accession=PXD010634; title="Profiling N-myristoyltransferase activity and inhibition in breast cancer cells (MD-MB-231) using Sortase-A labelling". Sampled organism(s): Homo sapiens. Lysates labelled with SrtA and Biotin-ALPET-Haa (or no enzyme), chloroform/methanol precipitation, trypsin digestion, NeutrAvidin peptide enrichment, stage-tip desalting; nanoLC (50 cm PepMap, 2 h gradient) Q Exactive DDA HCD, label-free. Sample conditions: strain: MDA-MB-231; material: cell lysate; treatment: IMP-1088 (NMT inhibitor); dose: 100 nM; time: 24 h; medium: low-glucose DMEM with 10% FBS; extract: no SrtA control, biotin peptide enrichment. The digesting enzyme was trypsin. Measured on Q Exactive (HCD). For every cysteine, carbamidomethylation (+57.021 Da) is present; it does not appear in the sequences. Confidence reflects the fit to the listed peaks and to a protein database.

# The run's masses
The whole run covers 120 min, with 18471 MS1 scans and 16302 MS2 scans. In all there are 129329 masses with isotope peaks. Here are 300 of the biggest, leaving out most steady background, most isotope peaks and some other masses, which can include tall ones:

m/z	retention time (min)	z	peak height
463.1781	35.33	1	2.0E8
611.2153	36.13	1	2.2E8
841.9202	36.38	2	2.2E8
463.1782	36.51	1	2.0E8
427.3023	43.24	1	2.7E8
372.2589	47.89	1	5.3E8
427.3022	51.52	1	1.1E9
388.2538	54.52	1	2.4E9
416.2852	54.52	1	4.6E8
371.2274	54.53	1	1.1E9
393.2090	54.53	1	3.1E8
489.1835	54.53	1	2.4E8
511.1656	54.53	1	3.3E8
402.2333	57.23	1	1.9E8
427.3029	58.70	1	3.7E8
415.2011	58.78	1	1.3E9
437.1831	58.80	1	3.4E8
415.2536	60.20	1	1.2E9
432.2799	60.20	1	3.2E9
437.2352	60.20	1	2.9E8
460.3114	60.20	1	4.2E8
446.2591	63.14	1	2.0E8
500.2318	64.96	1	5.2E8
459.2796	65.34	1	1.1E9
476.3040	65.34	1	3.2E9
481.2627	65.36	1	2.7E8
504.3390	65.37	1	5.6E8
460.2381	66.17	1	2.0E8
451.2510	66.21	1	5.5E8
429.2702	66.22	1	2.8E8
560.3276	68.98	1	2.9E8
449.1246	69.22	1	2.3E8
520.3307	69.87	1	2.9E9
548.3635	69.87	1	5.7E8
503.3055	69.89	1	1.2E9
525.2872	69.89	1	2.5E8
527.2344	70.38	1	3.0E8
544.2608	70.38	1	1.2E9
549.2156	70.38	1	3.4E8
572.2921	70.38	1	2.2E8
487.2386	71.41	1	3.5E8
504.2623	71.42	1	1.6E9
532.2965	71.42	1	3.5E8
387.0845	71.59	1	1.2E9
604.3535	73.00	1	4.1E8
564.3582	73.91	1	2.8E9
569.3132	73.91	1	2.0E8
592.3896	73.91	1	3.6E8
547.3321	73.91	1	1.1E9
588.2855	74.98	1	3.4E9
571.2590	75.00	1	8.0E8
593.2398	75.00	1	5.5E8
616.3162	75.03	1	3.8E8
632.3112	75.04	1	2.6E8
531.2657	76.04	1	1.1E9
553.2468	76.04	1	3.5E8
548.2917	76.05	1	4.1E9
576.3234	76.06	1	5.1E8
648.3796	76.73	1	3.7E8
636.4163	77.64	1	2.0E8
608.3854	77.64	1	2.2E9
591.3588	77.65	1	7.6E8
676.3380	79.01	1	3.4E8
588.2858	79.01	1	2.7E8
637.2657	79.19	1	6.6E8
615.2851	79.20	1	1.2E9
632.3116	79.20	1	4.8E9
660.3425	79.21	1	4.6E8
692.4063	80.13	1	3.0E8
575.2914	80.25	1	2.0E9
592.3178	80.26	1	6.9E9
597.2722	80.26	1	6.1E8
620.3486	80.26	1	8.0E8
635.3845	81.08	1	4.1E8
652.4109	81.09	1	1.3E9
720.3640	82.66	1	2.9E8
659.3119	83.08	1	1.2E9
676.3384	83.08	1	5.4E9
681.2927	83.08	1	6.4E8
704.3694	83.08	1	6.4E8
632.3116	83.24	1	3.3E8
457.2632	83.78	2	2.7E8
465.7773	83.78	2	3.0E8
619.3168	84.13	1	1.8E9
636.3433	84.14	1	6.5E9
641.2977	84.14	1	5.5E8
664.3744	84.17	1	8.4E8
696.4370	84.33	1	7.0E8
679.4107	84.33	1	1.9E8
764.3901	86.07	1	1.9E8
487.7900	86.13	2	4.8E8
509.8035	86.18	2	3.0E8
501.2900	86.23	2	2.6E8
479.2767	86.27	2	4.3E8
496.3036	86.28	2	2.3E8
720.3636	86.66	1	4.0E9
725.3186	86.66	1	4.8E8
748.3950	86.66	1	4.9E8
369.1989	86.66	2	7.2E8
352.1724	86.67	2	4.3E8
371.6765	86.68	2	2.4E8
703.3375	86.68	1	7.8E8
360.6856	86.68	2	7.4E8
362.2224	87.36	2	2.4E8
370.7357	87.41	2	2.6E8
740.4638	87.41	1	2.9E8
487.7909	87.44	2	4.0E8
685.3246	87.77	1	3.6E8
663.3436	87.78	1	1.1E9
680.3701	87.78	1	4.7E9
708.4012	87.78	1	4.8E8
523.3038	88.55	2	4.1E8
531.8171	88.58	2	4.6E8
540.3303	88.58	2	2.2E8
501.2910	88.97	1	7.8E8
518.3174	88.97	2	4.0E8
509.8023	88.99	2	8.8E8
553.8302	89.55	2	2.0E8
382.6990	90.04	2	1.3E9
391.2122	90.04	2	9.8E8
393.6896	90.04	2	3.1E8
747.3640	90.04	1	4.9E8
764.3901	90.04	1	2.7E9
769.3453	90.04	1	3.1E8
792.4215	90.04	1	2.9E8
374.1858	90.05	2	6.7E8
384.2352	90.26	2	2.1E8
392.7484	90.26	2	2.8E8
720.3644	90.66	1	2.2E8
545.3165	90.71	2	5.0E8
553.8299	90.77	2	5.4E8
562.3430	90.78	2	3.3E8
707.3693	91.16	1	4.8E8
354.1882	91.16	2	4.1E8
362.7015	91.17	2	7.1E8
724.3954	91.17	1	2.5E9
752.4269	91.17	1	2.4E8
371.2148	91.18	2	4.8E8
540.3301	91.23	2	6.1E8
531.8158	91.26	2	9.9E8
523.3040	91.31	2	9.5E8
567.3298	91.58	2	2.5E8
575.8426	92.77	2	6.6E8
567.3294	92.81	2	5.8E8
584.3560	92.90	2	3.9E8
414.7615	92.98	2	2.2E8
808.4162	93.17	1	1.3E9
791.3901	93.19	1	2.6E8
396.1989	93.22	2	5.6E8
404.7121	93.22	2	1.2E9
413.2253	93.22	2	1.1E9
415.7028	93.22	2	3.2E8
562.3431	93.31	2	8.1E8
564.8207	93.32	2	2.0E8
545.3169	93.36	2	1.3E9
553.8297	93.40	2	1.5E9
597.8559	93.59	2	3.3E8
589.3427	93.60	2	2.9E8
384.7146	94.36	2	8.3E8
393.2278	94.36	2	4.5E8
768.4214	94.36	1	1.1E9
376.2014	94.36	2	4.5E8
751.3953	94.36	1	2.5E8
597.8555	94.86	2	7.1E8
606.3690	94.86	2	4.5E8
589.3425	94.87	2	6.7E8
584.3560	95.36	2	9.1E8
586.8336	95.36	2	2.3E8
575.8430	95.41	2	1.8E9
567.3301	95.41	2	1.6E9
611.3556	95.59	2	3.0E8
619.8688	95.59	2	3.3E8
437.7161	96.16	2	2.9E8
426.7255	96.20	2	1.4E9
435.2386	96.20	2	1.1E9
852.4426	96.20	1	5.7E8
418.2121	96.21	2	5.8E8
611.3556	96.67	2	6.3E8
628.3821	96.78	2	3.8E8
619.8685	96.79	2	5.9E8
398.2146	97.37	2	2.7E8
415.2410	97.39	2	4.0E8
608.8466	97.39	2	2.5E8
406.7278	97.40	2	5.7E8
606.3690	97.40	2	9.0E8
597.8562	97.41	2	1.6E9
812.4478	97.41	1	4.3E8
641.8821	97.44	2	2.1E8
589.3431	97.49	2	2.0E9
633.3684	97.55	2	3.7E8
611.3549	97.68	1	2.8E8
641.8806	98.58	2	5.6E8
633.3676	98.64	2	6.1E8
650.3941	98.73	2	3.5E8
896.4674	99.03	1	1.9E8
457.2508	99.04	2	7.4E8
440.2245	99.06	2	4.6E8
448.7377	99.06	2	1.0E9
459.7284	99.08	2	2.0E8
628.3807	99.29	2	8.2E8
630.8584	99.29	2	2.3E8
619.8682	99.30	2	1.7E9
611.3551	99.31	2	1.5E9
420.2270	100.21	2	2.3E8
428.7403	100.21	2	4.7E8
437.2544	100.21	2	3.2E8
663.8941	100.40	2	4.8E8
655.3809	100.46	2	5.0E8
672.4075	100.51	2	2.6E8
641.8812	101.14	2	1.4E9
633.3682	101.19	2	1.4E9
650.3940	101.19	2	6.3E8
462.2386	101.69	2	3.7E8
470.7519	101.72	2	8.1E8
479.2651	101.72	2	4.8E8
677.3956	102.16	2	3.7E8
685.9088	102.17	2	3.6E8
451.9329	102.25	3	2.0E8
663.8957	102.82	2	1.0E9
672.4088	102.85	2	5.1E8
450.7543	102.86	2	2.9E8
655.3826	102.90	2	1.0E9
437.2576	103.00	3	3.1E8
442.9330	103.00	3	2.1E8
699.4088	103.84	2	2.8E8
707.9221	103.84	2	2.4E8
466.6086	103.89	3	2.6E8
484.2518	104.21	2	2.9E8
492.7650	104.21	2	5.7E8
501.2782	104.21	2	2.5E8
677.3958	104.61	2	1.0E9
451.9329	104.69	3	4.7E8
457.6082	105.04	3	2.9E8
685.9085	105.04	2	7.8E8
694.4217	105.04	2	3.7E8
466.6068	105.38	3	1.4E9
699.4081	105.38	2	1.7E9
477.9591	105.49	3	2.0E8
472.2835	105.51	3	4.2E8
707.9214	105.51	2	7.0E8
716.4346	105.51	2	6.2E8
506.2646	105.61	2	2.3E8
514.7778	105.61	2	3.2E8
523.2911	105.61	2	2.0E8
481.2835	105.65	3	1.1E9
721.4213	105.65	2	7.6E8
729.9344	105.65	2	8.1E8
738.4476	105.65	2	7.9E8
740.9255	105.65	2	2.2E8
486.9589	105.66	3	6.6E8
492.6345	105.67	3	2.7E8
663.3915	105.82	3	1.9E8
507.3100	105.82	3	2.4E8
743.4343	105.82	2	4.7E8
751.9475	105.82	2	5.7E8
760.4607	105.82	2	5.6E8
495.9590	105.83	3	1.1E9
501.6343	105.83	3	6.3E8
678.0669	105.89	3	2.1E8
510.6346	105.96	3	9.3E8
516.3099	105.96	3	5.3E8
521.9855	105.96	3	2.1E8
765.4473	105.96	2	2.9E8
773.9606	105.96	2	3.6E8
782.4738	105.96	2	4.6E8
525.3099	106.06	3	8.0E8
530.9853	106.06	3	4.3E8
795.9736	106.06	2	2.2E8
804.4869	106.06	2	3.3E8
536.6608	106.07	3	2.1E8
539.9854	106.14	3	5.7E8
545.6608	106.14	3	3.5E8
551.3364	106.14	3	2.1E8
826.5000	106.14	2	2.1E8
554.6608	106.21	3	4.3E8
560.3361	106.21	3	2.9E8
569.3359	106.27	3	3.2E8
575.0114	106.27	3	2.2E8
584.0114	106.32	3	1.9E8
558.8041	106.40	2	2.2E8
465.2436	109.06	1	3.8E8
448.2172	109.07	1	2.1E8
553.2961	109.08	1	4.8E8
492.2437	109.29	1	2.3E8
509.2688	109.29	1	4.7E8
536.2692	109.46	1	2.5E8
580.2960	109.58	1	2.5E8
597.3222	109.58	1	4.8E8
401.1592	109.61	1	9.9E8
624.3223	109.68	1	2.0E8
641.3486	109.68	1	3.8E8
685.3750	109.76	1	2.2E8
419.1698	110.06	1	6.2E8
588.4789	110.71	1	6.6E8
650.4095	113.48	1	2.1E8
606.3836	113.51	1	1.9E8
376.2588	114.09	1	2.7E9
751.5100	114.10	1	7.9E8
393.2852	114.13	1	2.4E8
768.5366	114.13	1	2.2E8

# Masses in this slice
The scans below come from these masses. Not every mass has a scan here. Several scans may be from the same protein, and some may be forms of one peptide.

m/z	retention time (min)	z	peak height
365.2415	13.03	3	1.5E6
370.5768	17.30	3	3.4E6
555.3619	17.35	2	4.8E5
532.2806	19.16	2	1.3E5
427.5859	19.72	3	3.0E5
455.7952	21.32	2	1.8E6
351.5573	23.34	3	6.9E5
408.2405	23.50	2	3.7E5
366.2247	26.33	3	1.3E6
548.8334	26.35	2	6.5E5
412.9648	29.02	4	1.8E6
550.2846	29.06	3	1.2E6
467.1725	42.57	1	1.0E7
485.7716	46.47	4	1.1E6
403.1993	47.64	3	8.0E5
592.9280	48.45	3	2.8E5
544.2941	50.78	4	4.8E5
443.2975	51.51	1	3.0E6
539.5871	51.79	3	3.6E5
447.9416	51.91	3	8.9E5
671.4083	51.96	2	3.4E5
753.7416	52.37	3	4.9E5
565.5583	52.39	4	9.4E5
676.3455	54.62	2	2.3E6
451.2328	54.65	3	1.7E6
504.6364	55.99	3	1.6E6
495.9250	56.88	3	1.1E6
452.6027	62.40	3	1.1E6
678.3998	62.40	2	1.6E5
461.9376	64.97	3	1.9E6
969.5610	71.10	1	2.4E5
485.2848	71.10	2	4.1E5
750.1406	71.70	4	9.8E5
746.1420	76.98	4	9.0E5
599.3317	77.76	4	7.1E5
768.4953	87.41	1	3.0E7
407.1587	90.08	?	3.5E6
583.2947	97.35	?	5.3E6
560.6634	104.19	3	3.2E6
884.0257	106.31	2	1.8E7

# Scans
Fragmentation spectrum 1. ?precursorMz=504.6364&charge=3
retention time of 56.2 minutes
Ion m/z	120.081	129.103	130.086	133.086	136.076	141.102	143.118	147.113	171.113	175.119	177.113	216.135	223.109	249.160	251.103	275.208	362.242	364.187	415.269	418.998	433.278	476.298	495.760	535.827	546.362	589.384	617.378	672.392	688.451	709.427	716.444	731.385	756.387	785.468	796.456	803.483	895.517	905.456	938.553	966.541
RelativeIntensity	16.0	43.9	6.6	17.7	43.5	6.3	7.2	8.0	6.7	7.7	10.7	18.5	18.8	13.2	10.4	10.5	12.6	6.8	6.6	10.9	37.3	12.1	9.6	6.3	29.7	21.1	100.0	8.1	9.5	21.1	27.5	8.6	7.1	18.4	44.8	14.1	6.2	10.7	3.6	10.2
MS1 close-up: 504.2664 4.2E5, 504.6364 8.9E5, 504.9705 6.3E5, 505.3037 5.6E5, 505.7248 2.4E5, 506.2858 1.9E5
Putative IDs:
  RLSFLVSYIASKK, near certain, 99%
Peak assignments: 147.113 = y1 | 275.208 = y2 | 362.242 = y3 | 433.278 = y4 | 546.362 = y5 | 709.427 = y6 | 796.456 = y7 | 895.517 = y8 | 617.378 = b5 | 716.444 = b6 | 803.483 = b7 | 966.541 = b8 | 129.103 = y1-H2O | 130.086 = y1-NH3 | 415.269 = y4-H2O | 785.468 = b7-H2O | 589.384 = a5 | 688.451 = a6 | 938.553 = a8 | 216.135 = int. SK | 223.109 = int. SY-CO | 251.103 = int. SY | 364.187 = int. SYI | 120.081 = imm(F) | 136.076 = imm(Y)

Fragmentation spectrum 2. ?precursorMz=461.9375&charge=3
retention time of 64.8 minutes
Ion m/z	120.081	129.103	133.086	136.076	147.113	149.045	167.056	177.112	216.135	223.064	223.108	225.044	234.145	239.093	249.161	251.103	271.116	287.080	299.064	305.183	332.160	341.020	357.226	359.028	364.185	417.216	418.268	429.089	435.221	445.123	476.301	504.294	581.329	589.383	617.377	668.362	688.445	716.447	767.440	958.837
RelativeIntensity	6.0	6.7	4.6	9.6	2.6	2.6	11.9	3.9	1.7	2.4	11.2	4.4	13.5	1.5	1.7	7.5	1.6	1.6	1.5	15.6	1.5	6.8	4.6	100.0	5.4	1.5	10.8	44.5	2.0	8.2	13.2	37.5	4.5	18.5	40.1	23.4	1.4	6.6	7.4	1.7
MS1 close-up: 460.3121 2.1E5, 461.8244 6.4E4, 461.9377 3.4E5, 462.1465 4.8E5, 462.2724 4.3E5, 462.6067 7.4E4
Compared with scan 1, the neutral mass is about 128.10 Da lighter. Shared peaks include that scan's b5, b6 and y1. Moved by the same mass: scan 1's y3 to 234.145 (y2 here), y4 to 305.183 (y3 here), y5 to 418.268 (y4 here), y6 to 581.329 (y5 here), y7 to 668.362 (y6 here).
Putative IDs:
  RLSFLVSYIASK, near certain, 99%
Peak assignments: 147.113 = y1 | 234.145 = y2 | 305.183 = y3 | 418.268 = y4 | 581.329 = y5 | 668.362 = y6 | 357.226 = b3 | 504.294 = b4 | 617.377 = b5 | 716.447 = b6 | 129.103 = y1-H2O | 216.135 = y2-H2O | 476.301 = a4 | 589.383 = a5 | 223.108 = int. SY-CO | 251.103 = int. SY | 364.185 = int. SYI | 435.221 = int. SYIA | 120.081 = imm(F) | 136.076 = imm(Y)

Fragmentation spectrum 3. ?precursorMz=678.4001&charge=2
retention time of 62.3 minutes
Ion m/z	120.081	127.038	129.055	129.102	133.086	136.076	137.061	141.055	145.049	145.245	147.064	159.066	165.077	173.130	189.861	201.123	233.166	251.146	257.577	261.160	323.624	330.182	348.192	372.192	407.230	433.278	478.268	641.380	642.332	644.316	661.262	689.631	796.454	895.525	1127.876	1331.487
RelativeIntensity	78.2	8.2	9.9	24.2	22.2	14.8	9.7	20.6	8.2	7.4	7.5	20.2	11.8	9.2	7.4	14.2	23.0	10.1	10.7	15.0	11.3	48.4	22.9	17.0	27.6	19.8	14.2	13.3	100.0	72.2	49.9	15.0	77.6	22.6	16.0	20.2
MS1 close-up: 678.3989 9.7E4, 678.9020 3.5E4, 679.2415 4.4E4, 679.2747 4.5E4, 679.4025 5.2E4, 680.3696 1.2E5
Against scan 1, this peptide measures about 156.10 Da lighter. Recurring here: scan 1's y4, y7 and y8.
Putative IDs:
  LSFLVSYIASKK, very likely, 90%
Peak assignments: 433.278 = y4 | 796.454 = y7 | 895.525 = y8 | 201.123 = b2 | 348.192 = b3 | 129.102 = y1-H2O | 330.182 = b3-H2O | 173.130 = a2 | 120.081 = imm(F) | 136.076 = imm(Y)

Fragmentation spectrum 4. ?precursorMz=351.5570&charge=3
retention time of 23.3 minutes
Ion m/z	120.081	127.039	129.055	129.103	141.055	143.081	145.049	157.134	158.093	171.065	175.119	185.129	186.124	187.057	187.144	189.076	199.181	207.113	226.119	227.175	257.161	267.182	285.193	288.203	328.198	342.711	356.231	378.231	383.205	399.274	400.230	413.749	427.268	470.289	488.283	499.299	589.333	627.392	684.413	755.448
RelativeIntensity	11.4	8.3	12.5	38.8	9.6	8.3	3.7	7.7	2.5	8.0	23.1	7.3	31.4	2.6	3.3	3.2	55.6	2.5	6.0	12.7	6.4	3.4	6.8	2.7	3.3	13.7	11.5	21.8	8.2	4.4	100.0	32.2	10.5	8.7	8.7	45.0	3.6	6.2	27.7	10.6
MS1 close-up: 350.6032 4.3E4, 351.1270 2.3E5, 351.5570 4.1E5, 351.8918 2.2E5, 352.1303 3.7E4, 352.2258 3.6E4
Putative IDs:
  LLAAGKVPQR, near certain, 99%
Peak assignments: 175.119 = y1 | 400.230 = y3 | 499.299 = y4 | 627.392 = y5 | 684.413 = y6 | 342.711 = y6++ | 755.448 = y7 | 378.231 = y7++ | 413.749 = y8++ | 470.289 = y9++ | 227.175 = b2 | 158.093 = y1-NH3 | 383.205 = y3-NH3 | 199.181 = a2 | 143.081 = int. AA | 157.134 = int. LA-CO | 185.129 = int. LA | 186.124 = int. GK | 226.119 = int. PQ | 257.161 = int. AGK | 285.193 = int. GKV | 328.198 = int. AAGK | 356.231 = int. AGKV

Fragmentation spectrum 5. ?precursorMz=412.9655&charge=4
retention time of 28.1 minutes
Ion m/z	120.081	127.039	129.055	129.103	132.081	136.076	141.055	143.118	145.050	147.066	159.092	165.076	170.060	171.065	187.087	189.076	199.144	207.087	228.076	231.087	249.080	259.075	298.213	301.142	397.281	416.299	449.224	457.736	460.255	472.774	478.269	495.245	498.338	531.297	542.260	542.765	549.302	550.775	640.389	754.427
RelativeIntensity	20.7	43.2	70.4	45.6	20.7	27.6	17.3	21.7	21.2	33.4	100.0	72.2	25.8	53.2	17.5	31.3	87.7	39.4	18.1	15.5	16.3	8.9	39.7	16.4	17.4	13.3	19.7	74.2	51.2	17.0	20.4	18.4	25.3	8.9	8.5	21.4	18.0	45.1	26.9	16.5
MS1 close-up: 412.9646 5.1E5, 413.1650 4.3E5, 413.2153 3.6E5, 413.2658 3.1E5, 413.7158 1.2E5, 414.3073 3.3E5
Putative IDs:
  KTFTAWCNSHLRK, near certain, 99%
Peak assignments: 416.299 = y3 | 640.389 = y5 | 754.427 = y6 | 457.736 = y7++ | 550.775 = y8++ | 478.269 = b4 | 549.302 = b5 | 129.103 = y1-H2O | 449.224 = y7-NH3++ | 542.260 = y8-NH3++ | 460.255 = b4-H2O | 531.297 = b5-H2O | 120.081 = imm(F) | 159.092 = imm(W)

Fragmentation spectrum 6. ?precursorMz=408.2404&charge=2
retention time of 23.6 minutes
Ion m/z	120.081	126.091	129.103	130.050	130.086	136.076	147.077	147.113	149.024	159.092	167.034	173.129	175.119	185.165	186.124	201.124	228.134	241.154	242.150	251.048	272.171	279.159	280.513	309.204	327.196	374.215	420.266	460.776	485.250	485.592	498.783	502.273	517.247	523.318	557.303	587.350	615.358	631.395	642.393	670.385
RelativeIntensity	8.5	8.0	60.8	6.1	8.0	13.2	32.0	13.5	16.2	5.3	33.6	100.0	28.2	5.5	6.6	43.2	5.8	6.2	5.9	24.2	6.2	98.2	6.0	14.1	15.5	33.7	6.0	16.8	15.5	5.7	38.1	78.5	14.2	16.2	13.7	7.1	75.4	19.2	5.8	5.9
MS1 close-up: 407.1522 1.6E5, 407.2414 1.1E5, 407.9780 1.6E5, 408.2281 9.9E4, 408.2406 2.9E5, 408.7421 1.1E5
Putative IDs:
  SILQQAR, very likely, 90%
Peak assignments: 175.119 = y1 | 374.215 = y3 | 502.273 = y4 | 615.358 = y5 | 201.124 = b2 | 485.250 = y4-NH3 | 173.129 = a2 | 242.150 = int. LQ

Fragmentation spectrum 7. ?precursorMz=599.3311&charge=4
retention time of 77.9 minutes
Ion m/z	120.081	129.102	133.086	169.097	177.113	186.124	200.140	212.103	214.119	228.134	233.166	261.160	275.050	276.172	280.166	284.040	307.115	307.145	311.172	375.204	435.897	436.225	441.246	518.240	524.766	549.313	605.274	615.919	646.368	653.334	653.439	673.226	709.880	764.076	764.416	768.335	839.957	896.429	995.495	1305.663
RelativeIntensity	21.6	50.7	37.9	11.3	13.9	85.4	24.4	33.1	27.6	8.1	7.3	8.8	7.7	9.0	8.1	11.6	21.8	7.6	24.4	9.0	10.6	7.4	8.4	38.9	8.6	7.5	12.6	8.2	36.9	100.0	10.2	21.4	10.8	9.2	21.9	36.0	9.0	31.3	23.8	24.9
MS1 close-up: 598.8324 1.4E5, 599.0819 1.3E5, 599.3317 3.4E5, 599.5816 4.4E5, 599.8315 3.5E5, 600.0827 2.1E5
Putative IDs:
  NVNIFKFIIPNVVKYSPNCK, near certain, 99%
Peak assignments: 307.145 = y2 | 518.240 = y4 | 605.274 = y5 | 768.335 = y6 | 896.429 = y7 | 995.495 = y8 | 1305.663 = y11 | 653.334 = y11++ | 435.897 = y11+++ | 709.880 = y12++ | 839.957 = y14++ | 214.119 = b2 | 441.246 = b4 | 129.102 = y1-H2O | 186.124 = a2 | 200.140 = int. NI-CO | 212.103 = int. PN | 228.134 = int. NI | 233.166 = int. IF-CO | 261.160 = int. IF | 276.172 = int. FK | 311.172 = int. PNV | 375.204 = int. NIF | 120.081 = imm(F)

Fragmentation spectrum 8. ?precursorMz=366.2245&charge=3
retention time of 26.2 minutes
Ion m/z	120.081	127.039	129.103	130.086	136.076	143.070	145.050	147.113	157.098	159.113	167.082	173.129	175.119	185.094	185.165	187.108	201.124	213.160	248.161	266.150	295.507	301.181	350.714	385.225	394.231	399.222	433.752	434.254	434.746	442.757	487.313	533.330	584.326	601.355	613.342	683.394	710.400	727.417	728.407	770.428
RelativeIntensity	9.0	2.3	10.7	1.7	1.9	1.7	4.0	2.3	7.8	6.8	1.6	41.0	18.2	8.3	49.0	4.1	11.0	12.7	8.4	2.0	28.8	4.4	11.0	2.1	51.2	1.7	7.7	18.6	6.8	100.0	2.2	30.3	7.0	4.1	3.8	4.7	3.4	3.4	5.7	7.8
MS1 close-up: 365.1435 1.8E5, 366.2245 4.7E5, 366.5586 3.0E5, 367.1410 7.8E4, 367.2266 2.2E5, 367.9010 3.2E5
Putative IDs:
  LVPSVNGVRR, near certain, 99%
Peak assignments: 175.119 = y1 | 487.313 = y4 | 601.355 = y5 | 301.181 = y5++ | 350.714 = y6++ | 394.231 = y7++ | 442.757 = y8++ | 295.507 = y8+++ | 213.160 = b2 | 584.326 = y5-NH3 | 683.394 = y6-NH3 | 770.428 = y7-NH3 | 385.225 = y7-H2O++ | 433.752 = y8-H2O++ | 185.165 = a2 | 129.103 = int. GV-CO | 157.098 = int. GV | 159.113 = int. SV-CO | 167.082 = int. PS-H2O | 185.094 = int. PS | 187.108 = int. SV

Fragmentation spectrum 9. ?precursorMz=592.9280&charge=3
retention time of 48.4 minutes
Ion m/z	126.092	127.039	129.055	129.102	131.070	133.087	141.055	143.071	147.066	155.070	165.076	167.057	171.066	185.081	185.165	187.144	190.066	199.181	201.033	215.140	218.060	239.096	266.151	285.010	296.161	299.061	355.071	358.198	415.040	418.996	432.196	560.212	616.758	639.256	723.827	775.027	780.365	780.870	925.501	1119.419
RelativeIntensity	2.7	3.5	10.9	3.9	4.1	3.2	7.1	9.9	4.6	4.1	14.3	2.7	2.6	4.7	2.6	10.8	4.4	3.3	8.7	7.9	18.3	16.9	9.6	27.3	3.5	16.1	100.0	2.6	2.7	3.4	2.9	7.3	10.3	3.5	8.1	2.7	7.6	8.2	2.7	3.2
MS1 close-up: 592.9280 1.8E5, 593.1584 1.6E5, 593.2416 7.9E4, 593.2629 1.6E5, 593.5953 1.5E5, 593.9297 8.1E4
Putative IDs:
  GCITIIGGGDTATCCAK and a sodium ion in place of a proton (+21.982 Da), position not fixed by the fragments, toss-up, 40%
Peak assignments: 639.256 = y5 | 1119.419 = y11 | 560.212 = y11++ | 616.758 = y12++ | 723.827 = y14++ | 780.365 = y15++ | 218.060 = b2 | 432.196 = b4 | 129.102 = y1-H2O | 190.066 = a2 | 780.870 = y15++ M+1

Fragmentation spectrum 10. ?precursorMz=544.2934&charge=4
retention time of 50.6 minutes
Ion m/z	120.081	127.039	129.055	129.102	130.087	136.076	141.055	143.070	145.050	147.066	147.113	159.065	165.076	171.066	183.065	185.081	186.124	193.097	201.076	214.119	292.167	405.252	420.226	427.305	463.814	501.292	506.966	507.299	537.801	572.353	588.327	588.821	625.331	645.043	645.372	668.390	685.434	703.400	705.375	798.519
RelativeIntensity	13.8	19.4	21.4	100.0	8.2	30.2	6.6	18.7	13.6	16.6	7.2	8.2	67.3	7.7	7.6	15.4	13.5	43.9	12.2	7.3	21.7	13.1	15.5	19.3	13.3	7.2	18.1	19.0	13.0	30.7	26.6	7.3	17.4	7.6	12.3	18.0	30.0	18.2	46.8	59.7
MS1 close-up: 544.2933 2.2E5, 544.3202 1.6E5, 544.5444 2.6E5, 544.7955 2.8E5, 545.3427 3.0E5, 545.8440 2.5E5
Putative IDs:
  KTAPYKNVNVQNFHISWK, toss-up, 60%
Peak assignments: 147.113 = y1 | 420.226 = y3 | 625.331 = y15+++ | 129.102 = y1-H2O | 130.087 = y1-NH3 | 120.081 = imm(F) | 136.076 = imm(Y)

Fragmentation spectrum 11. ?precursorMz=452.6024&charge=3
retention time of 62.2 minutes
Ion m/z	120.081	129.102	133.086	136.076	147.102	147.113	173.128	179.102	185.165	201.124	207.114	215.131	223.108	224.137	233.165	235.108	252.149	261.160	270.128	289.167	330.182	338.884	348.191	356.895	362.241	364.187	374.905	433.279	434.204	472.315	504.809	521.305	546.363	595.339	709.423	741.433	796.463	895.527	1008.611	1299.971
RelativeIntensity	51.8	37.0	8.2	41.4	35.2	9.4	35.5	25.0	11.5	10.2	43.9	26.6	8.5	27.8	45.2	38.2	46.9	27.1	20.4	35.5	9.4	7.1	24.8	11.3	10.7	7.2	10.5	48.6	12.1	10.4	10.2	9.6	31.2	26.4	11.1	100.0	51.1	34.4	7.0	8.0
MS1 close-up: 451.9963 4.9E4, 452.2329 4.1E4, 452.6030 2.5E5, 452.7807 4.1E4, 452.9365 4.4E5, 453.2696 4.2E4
Same neutral mass as scan 3, in a different charge state and at about the same time. Recurring here: scan 3's b2, b3, y4, y7 and y8.
Putative IDs:
  LSFLVSYIASKK, near certain, 99%
Peak assignments: 147.113 = y1 | 362.241 = y3 | 433.279 = y4 | 546.363 = y5 | 709.423 = y6 | 796.463 = y7 | 895.527 = y8 | 1008.611 = y9 | 504.809 = y9++ | 201.124 = b2 | 348.191 = b3 | 129.102 = y1-H2O | 330.182 = b3-H2O | 173.128 = a2 | 364.187 = int. SYI | 120.081 = imm(F) | 136.076 = imm(Y)

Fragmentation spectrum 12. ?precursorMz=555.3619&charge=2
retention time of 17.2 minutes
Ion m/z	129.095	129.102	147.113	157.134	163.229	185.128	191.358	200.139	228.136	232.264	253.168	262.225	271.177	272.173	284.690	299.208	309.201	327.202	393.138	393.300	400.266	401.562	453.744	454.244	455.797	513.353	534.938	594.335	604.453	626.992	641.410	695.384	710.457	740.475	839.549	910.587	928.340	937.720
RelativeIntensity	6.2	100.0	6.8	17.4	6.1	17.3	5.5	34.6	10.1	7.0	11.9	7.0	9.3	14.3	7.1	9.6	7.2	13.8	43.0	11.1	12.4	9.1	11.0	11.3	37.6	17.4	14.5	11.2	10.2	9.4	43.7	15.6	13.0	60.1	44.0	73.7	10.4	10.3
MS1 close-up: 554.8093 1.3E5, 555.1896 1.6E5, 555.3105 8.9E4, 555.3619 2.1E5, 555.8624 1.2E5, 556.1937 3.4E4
Putative IDs:
  AKAVVQLKPR, near certain, 99%
Peak assignments: 272.173 = y2 | 400.266 = y3 | 513.353 = y4 | 641.410 = y5 | 740.475 = y6 | 839.549 = y7 | 910.587 = y8 | 455.797 = y8++ | 200.139 = b2 | 271.177 = b3 | 710.457 = b7 | 253.168 = b3-H2O | 228.136 = int. VQ | 299.208 = int. KAV | 327.202 = int. VVQ

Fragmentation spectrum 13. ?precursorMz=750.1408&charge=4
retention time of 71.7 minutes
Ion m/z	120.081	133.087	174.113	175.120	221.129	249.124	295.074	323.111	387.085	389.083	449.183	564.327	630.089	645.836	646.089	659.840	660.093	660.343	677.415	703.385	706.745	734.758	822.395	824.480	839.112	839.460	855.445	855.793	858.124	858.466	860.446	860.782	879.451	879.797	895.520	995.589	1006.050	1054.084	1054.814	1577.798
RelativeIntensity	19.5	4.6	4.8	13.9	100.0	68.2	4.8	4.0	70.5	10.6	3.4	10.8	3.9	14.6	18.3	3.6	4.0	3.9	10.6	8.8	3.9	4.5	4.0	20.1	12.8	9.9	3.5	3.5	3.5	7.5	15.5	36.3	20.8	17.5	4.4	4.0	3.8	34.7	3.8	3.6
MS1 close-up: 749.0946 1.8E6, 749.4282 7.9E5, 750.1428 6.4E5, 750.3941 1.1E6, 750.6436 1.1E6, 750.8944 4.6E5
Putative IDs:
  TFIGPGGNM[Oxidation]PGYLRPETAQGIFLNFKR, very likely, 90%
Peak assignments: 175.120 = y1 | 564.327 = y4 | 677.415 = y5 | 824.480 = y6 | 895.520 = y15++ | 1054.084 = y18++ | 860.446 = y23+++ | 879.451 = y24+++ | 659.840 = y24++++ | 249.124 = b2 | 703.385 = y12-H2O++ | 221.129 = a2 | 120.081 = imm(F) | 660.093 = y24++++ M+1 | 660.343 = y24++++ M+2 | 860.782 = y23+++ M+1

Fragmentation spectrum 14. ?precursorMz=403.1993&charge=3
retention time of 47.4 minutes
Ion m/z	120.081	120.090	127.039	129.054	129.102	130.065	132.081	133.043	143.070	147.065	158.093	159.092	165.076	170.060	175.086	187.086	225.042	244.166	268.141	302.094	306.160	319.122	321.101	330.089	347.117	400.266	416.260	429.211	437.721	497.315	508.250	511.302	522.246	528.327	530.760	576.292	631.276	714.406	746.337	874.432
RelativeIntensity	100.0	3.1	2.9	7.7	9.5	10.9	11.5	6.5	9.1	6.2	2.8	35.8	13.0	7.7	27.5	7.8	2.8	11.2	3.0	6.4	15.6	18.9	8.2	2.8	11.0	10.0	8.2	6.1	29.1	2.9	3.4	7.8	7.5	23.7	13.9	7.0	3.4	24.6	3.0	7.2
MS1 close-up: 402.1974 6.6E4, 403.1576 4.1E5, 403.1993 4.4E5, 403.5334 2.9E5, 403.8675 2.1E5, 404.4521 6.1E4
Putative IDs:
  FWCWQRPK, near certain, 99%
Peak assignments: 244.166 = y2 | 400.266 = y3 | 528.327 = y4 | 714.406 = y5 | 874.432 = y6 | 437.721 = y6++ | 530.760 = y7++ | 129.102 = y1-H2O | 511.302 = y4-NH3 | 429.211 = y6-NH3++ | 306.160 = a2 | 319.122 = int. WC-CO | 347.117 = int. WC | 631.276 = int. CWQR | 120.081 = imm(F) | 133.043 = imm(C(cam)) | 159.092 = imm(W)

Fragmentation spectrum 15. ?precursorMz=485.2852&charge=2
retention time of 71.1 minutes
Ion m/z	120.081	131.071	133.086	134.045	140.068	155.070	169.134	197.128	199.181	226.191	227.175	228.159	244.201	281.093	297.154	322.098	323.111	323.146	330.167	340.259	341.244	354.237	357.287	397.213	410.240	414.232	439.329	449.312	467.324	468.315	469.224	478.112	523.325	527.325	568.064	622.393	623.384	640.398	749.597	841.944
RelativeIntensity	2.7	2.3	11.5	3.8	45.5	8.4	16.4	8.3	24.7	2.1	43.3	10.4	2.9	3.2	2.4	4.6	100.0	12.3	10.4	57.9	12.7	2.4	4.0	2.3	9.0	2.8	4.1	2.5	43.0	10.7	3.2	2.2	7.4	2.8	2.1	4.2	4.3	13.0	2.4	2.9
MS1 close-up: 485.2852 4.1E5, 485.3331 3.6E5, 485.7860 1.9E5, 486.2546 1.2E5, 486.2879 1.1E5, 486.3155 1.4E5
Putative IDs:
  LLIVSNPVD, near certain, 98%
Peak assignments: 134.045 = y1 | 330.167 = y3 | 227.175 = b2 | 340.259 = b3 | 439.329 = b4 | 640.398 = b6 | 622.393 = b6-H2O | 199.181 = a2 | 414.232 = int. IVSN

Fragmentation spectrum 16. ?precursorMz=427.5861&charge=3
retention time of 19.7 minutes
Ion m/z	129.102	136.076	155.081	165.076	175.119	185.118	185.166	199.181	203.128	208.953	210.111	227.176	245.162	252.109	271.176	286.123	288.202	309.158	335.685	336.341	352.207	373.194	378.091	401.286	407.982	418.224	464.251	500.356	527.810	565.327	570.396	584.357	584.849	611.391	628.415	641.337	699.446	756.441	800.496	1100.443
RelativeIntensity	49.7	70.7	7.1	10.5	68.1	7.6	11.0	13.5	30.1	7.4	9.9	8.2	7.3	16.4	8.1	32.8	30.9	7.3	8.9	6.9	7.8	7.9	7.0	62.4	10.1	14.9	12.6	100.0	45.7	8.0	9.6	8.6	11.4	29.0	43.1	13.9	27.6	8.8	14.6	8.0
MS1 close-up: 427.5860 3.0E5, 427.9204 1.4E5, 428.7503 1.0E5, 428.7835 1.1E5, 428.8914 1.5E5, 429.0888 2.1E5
Putative IDs:
  HNKTTAQVLIR, near certain, 99%
Peak assignments: 175.119 = y1 | 288.202 = y2 | 401.286 = y3 | 500.356 = y4 | 628.415 = y5 | 699.446 = y6 | 800.496 = y7 | 252.109 = b2 | 271.176 = y2-NH3 | 611.391 = y5-NH3 | 352.207 = a3 | 199.181 = int. LI-CO | 227.176 = int. LI

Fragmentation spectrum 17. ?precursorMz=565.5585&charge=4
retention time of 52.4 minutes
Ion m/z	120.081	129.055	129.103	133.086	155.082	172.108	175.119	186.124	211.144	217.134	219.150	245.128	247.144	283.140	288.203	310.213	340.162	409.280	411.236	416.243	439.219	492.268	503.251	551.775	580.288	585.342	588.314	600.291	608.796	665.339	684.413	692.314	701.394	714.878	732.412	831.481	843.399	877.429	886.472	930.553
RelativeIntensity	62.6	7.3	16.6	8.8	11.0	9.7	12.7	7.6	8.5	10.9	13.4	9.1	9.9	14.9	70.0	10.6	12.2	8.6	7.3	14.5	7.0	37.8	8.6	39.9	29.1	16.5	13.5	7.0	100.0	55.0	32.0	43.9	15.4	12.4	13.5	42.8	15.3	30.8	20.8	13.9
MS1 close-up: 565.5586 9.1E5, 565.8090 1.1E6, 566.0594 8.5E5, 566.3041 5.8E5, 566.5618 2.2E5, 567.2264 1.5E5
Putative IDs:
  M[Oxidation]KPLVVFVLGGPGAGKGTQCAR, near certain, 99%
Peak assignments: 175.119 = y1 | 692.314 = y6 | 877.429 = y8 | 439.219 = y8++ | 503.251 = y10++ | 551.775 = y11++ | 580.288 = y12++ | 608.796 = y13++ | 665.339 = y14++ | 714.878 = y15++ | 585.342 = b5 | 684.413 = b6 | 831.481 = b7 | 416.243 = b7++ | 930.553 = b8 | 600.291 = y13-NH3++ | 155.082 = int. GP | 186.124 = int. GK | 211.144 = int. PL | 219.150 = int. VF-CO | 247.144 = int. VF | 283.140 = int. GPGA | 310.213 = int. PLV | 409.280 = int. PLVV | 411.236 = int. PGAGK | 120.081 = imm(F)
Likely also present: FPGQLNADLR, charge 2, m/z 565.80; its peaks: 245.128 = b2 | 288.203 = y2 | 588.314 = y5 | 701.394 = y6 | 843.399 = b8 | 886.472 = y8

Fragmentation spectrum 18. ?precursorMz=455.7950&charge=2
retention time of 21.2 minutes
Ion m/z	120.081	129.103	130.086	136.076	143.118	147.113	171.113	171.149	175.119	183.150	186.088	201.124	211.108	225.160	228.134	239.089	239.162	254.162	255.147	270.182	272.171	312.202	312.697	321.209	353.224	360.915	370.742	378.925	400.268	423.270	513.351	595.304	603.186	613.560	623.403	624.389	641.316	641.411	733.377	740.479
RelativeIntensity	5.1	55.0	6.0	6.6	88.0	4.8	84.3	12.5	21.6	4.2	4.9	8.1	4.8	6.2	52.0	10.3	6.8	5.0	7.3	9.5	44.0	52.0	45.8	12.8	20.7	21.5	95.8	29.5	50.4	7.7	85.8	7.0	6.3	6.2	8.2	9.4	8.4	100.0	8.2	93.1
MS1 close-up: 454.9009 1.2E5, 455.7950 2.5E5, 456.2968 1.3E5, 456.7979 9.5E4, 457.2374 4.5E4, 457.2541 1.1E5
Relative to scan 12, this peptide measures about 199.13 Da lighter. The peaks in common include scan 12's y2, y3, y4, y5 and y6.
Putative IDs:
  AVVQLKPR, near certain, 99%
Peak assignments: 175.119 = y1 | 272.171 = y2 | 400.268 = y3 | 513.351 = y4 | 641.411 = y5 | 321.209 = y5++ | 740.479 = y6 | 370.742 = y6++ | 171.113 = b2 | 270.182 = b3 | 254.162 = y2-H2O | 255.147 = y2-NH3 | 624.389 = y5-NH3 | 312.697 = y5-NH3++ | 143.118 = a2 | 228.134 = int. VQ

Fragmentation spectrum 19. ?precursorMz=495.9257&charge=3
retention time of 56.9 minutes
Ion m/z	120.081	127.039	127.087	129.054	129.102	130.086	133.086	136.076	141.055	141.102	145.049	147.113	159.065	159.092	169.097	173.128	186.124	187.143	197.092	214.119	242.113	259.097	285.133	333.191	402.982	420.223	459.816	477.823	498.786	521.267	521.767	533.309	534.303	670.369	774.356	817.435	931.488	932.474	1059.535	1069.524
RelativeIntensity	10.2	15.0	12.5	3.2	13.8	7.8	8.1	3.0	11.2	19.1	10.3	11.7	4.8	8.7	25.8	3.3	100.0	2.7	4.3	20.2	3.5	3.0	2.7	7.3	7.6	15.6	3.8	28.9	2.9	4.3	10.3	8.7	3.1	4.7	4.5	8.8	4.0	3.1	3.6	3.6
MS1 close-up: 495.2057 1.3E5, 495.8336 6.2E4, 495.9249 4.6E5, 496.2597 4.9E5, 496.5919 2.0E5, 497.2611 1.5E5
Putative IDs:
  NVNVQNFHISWK, near certain, 99%
Peak assignments: 147.113 = y1 | 333.191 = y2 | 420.223 = y3 | 533.309 = y4 | 670.369 = y5 | 817.435 = y6 | 931.488 = y7 | 1059.535 = y8 | 214.119 = b2 | 129.102 = y1-H2O | 130.086 = y1-NH3 | 521.267 = y8-H2O++ | 521.767 = y8-NH3++ | 197.092 = b2-NH3 | 186.124 = a2 | 285.133 = int. FH | 120.081 = imm(F) | 159.092 = imm(W)

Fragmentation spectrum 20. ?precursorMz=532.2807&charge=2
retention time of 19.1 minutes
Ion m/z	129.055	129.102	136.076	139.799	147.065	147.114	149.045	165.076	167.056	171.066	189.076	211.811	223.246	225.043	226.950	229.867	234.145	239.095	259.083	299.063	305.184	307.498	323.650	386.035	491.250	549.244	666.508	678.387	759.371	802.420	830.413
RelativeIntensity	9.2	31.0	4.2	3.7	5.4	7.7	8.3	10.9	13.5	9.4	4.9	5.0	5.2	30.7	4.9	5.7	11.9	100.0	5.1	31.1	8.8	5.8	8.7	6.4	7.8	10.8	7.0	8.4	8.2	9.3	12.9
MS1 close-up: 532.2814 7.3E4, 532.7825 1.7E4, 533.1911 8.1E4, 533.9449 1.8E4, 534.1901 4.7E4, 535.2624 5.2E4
Putative IDs:
  NRDYPLASK, near certain, 99%
Peak assignments: 147.114 = y1 | 234.145 = y2 | 305.184 = y3 | 678.387 = y6 | 549.244 = b4 | 323.650 = b5++ | 759.371 = b6 | 830.413 = b7 | 129.102 = y1-H2O | 802.420 = a7 | 136.076 = imm(Y)

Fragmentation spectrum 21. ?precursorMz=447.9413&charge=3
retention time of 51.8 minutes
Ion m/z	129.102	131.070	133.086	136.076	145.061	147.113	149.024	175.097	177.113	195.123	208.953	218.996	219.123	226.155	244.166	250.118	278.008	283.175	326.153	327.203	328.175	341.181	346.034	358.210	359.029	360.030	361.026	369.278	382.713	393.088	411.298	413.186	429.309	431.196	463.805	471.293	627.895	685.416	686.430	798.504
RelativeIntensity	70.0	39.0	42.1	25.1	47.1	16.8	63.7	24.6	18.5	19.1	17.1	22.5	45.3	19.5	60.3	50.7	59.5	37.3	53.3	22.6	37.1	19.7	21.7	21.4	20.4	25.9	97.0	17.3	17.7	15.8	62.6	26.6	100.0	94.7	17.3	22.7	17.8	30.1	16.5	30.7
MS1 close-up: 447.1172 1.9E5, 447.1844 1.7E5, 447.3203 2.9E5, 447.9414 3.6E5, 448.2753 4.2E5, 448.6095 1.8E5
Putative IDs:
  SGASLKLTLLNPK, near certain, 99%
Peak assignments: 147.113 = y1 | 244.166 = y2 | 358.210 = y3 | 471.293 = y4 | 685.416 = y6 | 798.504 = y7 | 463.805 = y8++ | 627.895 = y12++ | 145.061 = b2 | 129.102 = y1-H2O | 226.155 = y2-H2O | 341.181 = y3-NH3

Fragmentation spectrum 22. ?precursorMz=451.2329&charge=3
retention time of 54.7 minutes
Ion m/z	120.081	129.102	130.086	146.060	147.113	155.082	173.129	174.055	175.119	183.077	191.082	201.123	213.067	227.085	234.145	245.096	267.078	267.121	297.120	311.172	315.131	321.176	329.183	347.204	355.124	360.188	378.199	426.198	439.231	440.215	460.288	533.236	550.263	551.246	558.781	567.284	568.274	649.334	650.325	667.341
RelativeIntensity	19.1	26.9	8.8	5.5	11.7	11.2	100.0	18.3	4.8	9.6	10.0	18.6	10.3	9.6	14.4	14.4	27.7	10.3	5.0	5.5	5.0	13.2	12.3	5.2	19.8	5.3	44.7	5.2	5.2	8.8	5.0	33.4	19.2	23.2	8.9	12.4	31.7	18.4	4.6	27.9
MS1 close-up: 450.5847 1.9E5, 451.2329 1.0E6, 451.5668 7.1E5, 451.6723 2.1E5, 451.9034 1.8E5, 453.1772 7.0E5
Putative IDs:
  SIQADGLVW[Trp->Kynurenin]GSSK, very likely, 90%
Peak assignments: 147.113 = y1 | 234.145 = y2 | 321.176 = y3 | 378.199 = y4 | 568.274 = y5 | 667.341 = y6 | 201.123 = b2 | 329.183 = b3 | 129.102 = y1-H2O | 130.086 = y1-NH3 | 360.188 = y4-H2O | 550.263 = y5-H2O | 551.246 = y5-NH3 | 649.334 = y6-H2O | 567.284 = y11-H2O++ | 311.172 = b3-H2O | 173.129 = a2 | 315.131 = int. QAD

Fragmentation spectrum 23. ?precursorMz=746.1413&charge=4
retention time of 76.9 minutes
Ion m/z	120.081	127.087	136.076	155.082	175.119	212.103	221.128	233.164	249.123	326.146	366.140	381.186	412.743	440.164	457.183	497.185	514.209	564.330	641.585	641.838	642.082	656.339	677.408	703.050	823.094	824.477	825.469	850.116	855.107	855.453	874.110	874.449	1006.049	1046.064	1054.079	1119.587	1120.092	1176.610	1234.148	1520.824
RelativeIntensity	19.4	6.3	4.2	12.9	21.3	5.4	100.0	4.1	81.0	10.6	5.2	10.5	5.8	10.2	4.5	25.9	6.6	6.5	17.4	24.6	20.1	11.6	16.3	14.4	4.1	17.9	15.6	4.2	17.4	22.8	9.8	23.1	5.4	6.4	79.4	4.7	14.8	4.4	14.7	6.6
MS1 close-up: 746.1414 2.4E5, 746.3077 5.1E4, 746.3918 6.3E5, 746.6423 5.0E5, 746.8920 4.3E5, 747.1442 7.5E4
Compared with scan 13, the neutral mass is about 16.00 Da lighter. Recurring here: scan 13's b2, y1, y4, y5, y6 and y18++. Shifted by that mass, divided by the ion's charge: scan 13's y23+++ to 855.107, y24+++ to 874.110.
Putative IDs:
  TFIGPGGNMPGYLRPETAQGIFLNFKR, very likely, 90%
Peak assignments: 175.119 = y1 | 564.330 = y4 | 677.408 = y5 | 824.477 = y6 | 412.743 = y6++ | 1520.824 = y13 | 1054.079 = y18++ | 703.050 = y18+++ | 1119.587 = y19++ | 1176.610 = y20++ | 855.107 = y23+++ | 874.110 = y24+++ | 249.123 = b2 | 221.128 = a2 | 127.087 = int. GP-CO | 155.082 = int. GP | 212.103 = int. GPG | 326.146 = int. PGGN | 457.183 = int. PGGNM | 120.081 = imm(F) | 136.076 = imm(Y) | 874.449 = y24+++ M+1

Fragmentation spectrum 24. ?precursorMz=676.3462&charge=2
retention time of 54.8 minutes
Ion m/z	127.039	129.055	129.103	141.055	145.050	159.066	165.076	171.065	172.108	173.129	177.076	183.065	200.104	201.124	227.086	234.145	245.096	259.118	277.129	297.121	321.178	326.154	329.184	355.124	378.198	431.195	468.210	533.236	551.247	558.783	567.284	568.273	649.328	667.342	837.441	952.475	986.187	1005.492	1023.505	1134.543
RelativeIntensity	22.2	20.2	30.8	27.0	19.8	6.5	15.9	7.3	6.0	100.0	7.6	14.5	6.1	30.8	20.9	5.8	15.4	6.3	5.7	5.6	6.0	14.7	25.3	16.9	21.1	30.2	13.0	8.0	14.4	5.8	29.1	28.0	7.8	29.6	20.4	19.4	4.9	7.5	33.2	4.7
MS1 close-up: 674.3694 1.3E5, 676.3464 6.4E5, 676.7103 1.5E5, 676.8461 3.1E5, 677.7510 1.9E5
Same neutral mass as scan 22, at another charge and at about the same time. Shared peaks include scan 22's b2, b3, y2, y3, y4, y5 and y6.
Putative IDs:
  SIQADGLVW[Trp->Kynurenin]GSSK, very likely, 90%
Peak assignments: 234.145 = y2 | 321.178 = y3 | 378.198 = y4 | 568.273 = y5 | 667.342 = y6 | 837.441 = y8 | 952.475 = y9 | 1023.505 = y10 | 201.124 = b2 | 329.184 = b3 | 129.103 = y1-H2O | 551.247 = y5-NH3 | 649.328 = y6-H2O | 1005.492 = y10-H2O | 1134.543 = y11-NH3 | 567.284 = y11-H2O++ | 173.129 = a2 | 172.108 = int. QA-CO | 200.104 = int. QA

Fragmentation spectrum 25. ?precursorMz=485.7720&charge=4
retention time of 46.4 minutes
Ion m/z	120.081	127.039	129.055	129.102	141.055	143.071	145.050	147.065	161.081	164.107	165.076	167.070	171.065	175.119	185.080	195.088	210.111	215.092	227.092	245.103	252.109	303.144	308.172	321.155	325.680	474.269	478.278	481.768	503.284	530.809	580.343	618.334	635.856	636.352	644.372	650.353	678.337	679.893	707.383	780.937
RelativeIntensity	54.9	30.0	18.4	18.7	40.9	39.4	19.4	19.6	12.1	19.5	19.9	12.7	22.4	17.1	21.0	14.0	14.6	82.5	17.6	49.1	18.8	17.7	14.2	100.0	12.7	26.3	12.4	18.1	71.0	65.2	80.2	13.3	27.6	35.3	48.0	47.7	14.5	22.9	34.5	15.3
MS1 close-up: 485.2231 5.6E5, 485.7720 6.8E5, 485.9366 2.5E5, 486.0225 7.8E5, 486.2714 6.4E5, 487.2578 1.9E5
Putative IDs:
  HNKTTAQVLIRFPMQR, near certain, 99%
Peak assignments: 175.119 = y1 | 678.337 = y5 | 474.269 = y7++ | 530.809 = y8++ | 580.343 = y9++ | 644.372 = y10++ | 679.893 = y11++ | 780.937 = y13++ | 252.109 = b2 | 635.856 = y10-NH3++ | 120.081 = imm(F) | 636.352 = y10-NH3++ M+1

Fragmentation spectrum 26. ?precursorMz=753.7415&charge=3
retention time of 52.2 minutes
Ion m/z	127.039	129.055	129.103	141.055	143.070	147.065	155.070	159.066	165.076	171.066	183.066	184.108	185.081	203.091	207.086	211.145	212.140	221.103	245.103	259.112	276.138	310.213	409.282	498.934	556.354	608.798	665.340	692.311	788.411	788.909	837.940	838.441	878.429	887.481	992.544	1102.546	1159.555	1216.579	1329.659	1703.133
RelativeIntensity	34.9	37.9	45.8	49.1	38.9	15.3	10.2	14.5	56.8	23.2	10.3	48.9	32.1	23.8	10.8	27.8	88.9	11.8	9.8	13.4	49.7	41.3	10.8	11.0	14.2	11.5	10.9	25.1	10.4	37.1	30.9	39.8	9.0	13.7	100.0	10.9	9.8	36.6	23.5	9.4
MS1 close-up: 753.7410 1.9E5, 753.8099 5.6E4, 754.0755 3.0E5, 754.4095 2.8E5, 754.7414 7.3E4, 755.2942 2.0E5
Same neutral mass as scan 17, in a different charge state and at about the same time. The peaks in common include scan 17's y6, y13++ and y14++.
Putative IDs:
  M[Oxidation]KPLVVFVLGGPGAGKGTQCAR, very likely, 90%
Peak assignments: 692.311 = y6 | 1102.546 = y11 | 1159.555 = y12 | 1216.579 = y13 | 608.798 = y13++ | 1329.659 = y14 | 665.340 = y14++ | 788.411 = y16++ | 837.940 = y17++ | 887.481 = y18++ | 992.544 = y20++ | 276.138 = b2 | 212.140 = b2-CH4SO | 259.112 = b2-NH3 | 310.213 = int. PLV | 409.282 = int. PLVV | 556.354 = int. PLVVF | 838.441 = y17++ M+1

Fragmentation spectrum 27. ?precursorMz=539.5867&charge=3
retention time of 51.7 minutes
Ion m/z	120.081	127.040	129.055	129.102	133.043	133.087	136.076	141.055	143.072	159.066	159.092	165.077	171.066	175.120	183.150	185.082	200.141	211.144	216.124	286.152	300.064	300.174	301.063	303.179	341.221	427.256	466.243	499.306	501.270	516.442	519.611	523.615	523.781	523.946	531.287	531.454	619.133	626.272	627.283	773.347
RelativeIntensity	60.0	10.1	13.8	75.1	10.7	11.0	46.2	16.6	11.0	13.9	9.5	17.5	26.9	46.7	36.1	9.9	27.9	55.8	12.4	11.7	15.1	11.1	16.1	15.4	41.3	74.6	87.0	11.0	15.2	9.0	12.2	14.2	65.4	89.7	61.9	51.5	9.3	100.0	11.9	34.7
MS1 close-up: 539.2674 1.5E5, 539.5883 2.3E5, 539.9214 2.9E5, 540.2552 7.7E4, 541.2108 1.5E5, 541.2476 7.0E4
Putative IDs:
  AKLWACNFCYQR, near certain, 99%
Peak assignments: 175.120 = y1 | 303.179 = y2 | 466.243 = y3 | 626.272 = y4 | 773.347 = y5 | 200.141 = b2 | 499.306 = b4 | 286.152 = y2-NH3 | 120.081 = imm(F) | 133.043 = imm(C(cam)) | 136.076 = imm(Y) | 159.092 = imm(W)

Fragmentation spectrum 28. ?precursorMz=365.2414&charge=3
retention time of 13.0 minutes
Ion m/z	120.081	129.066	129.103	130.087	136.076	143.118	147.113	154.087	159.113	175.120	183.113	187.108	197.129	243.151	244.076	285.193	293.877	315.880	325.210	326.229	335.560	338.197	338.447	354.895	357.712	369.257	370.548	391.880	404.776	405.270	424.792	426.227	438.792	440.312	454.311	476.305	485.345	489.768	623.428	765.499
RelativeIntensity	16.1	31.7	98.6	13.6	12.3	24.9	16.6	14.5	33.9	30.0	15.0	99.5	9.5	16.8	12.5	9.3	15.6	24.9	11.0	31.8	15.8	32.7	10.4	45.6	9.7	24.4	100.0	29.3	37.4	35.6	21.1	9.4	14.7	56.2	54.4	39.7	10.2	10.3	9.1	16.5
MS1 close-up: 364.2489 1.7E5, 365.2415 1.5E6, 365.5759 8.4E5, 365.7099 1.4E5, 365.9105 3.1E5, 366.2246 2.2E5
Putative IDs: not identified

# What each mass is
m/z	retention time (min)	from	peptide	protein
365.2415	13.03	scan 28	unassigned	-
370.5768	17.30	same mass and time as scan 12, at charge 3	AKAVVQLKPR	PLEC
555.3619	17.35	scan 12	AKAVVQLKPR	PLEC
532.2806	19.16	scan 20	NRDYPLASK	IMPDH2 (or a close relative)
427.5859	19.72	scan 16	HNKTTAQVLIR	AKR1B1
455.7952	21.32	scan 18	AVVQLKPR	PLEC
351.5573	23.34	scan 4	LLAAGKVPQR	PLEC
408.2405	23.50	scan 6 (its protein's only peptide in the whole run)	SILQQAR	CUX1 (rests on one peptide)
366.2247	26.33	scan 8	LVPSVNGVRR	MTHFD1
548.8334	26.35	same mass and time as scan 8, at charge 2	LVPSVNGVRR	MTHFD1
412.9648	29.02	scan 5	KTFTAWCNSHLRK	ACTN4 (or a close relative)
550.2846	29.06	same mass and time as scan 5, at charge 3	KTFTAWCNSHLRK	ACTN4 (or a close relative)
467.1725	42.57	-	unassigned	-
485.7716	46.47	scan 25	HNKTTAQVLIRFPMQR	AKR1B1
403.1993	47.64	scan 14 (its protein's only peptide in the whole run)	FWCWQRPK	GSDME (rests on one peptide)
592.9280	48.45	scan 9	GCITIIGGGDTATCCAK, carrying a sodium ion in place of a proton (+21.982 Da) at an undetermined site (only a guess)	PGK1, if the peptide is right
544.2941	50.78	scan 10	KTAPYKNVNVQNFHISWK (uncertain)	ACTN4, if the peptide is right
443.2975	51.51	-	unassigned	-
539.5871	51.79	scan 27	AKLWACNFCYQR	SEC23A
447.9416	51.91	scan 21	SGASLKLTLLNPK	ACLY
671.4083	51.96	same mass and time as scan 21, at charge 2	SGASLKLTLLNPK	ACLY
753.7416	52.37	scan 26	M[Oxidation]KPLVVFVLGGPGAGKGTQCAR	CMPK1
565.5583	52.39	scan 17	M[Oxidation]KPLVVFVLGGPGAGKGTQCAR	CMPK1
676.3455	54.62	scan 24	SIQADGLVW[Trp->Kynurenin]GSSK	EEF1B2
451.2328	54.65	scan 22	SIQADGLVW[Trp->Kynurenin]GSSK	EEF1B2
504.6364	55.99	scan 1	RLSFLVSYIASKK	QARS1
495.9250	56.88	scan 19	NVNVQNFHISWK	ACTN4
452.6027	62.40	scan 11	LSFLVSYIASKK	QARS1
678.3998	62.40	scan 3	LSFLVSYIASKK	QARS1
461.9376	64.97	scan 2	RLSFLVSYIASK	QARS1
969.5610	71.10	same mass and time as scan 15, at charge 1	LLIVSNPVD	LDHA (or a close relative)
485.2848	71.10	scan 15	LLIVSNPVD	LDHA (or a close relative)
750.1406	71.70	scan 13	TFIGPGGNM[Oxidation]PGYLRPETAQGIFLNFKR	GARS1
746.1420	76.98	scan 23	TFIGPGGNMPGYLRPETAQGIFLNFKR	GARS1
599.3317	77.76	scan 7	NVNIFKFIIPNVVKYSPNCK	LDHA
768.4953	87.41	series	likely a PEG-type polymer or detergent, in a series with steps of C2H4O	-
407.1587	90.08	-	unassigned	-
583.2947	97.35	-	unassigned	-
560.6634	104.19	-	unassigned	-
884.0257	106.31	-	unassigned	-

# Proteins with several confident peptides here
- Scans 1, 2, 3 and 11: 3 peptides of Glutamine--tRNA ligase (QARS1, P47897). These scans cover residues 68-80 of its 775 residues.
- Scans 4, 12 and 18: 3 peptides of Plectin (PLEC, Q15149). These scans cover residues 562-571 and 925-934 of its 4684 residues.
- Scans 5 and 19: 2 peptides of Alpha-actinin-4 (ACTN4, O43707). These scans cover residues 54-66 and 182-193 of its 911 residues. 1 of the peptides could also come from a close relative. Scan 10 may belong here too.
- Scans 7 and 15: 2 peptides of L-lactate dehydrogenase A chain (LDHA, P00338). These scans cover residues 113-141 of its 332 residues. 1 of the peptides could also come from a close relative.
- Scans 16 and 25: 2 peptides of Aldo-keto reductase family 1 member B1 (AKR1B1, P15121). These scans cover residues 241-256 of its 316 residues.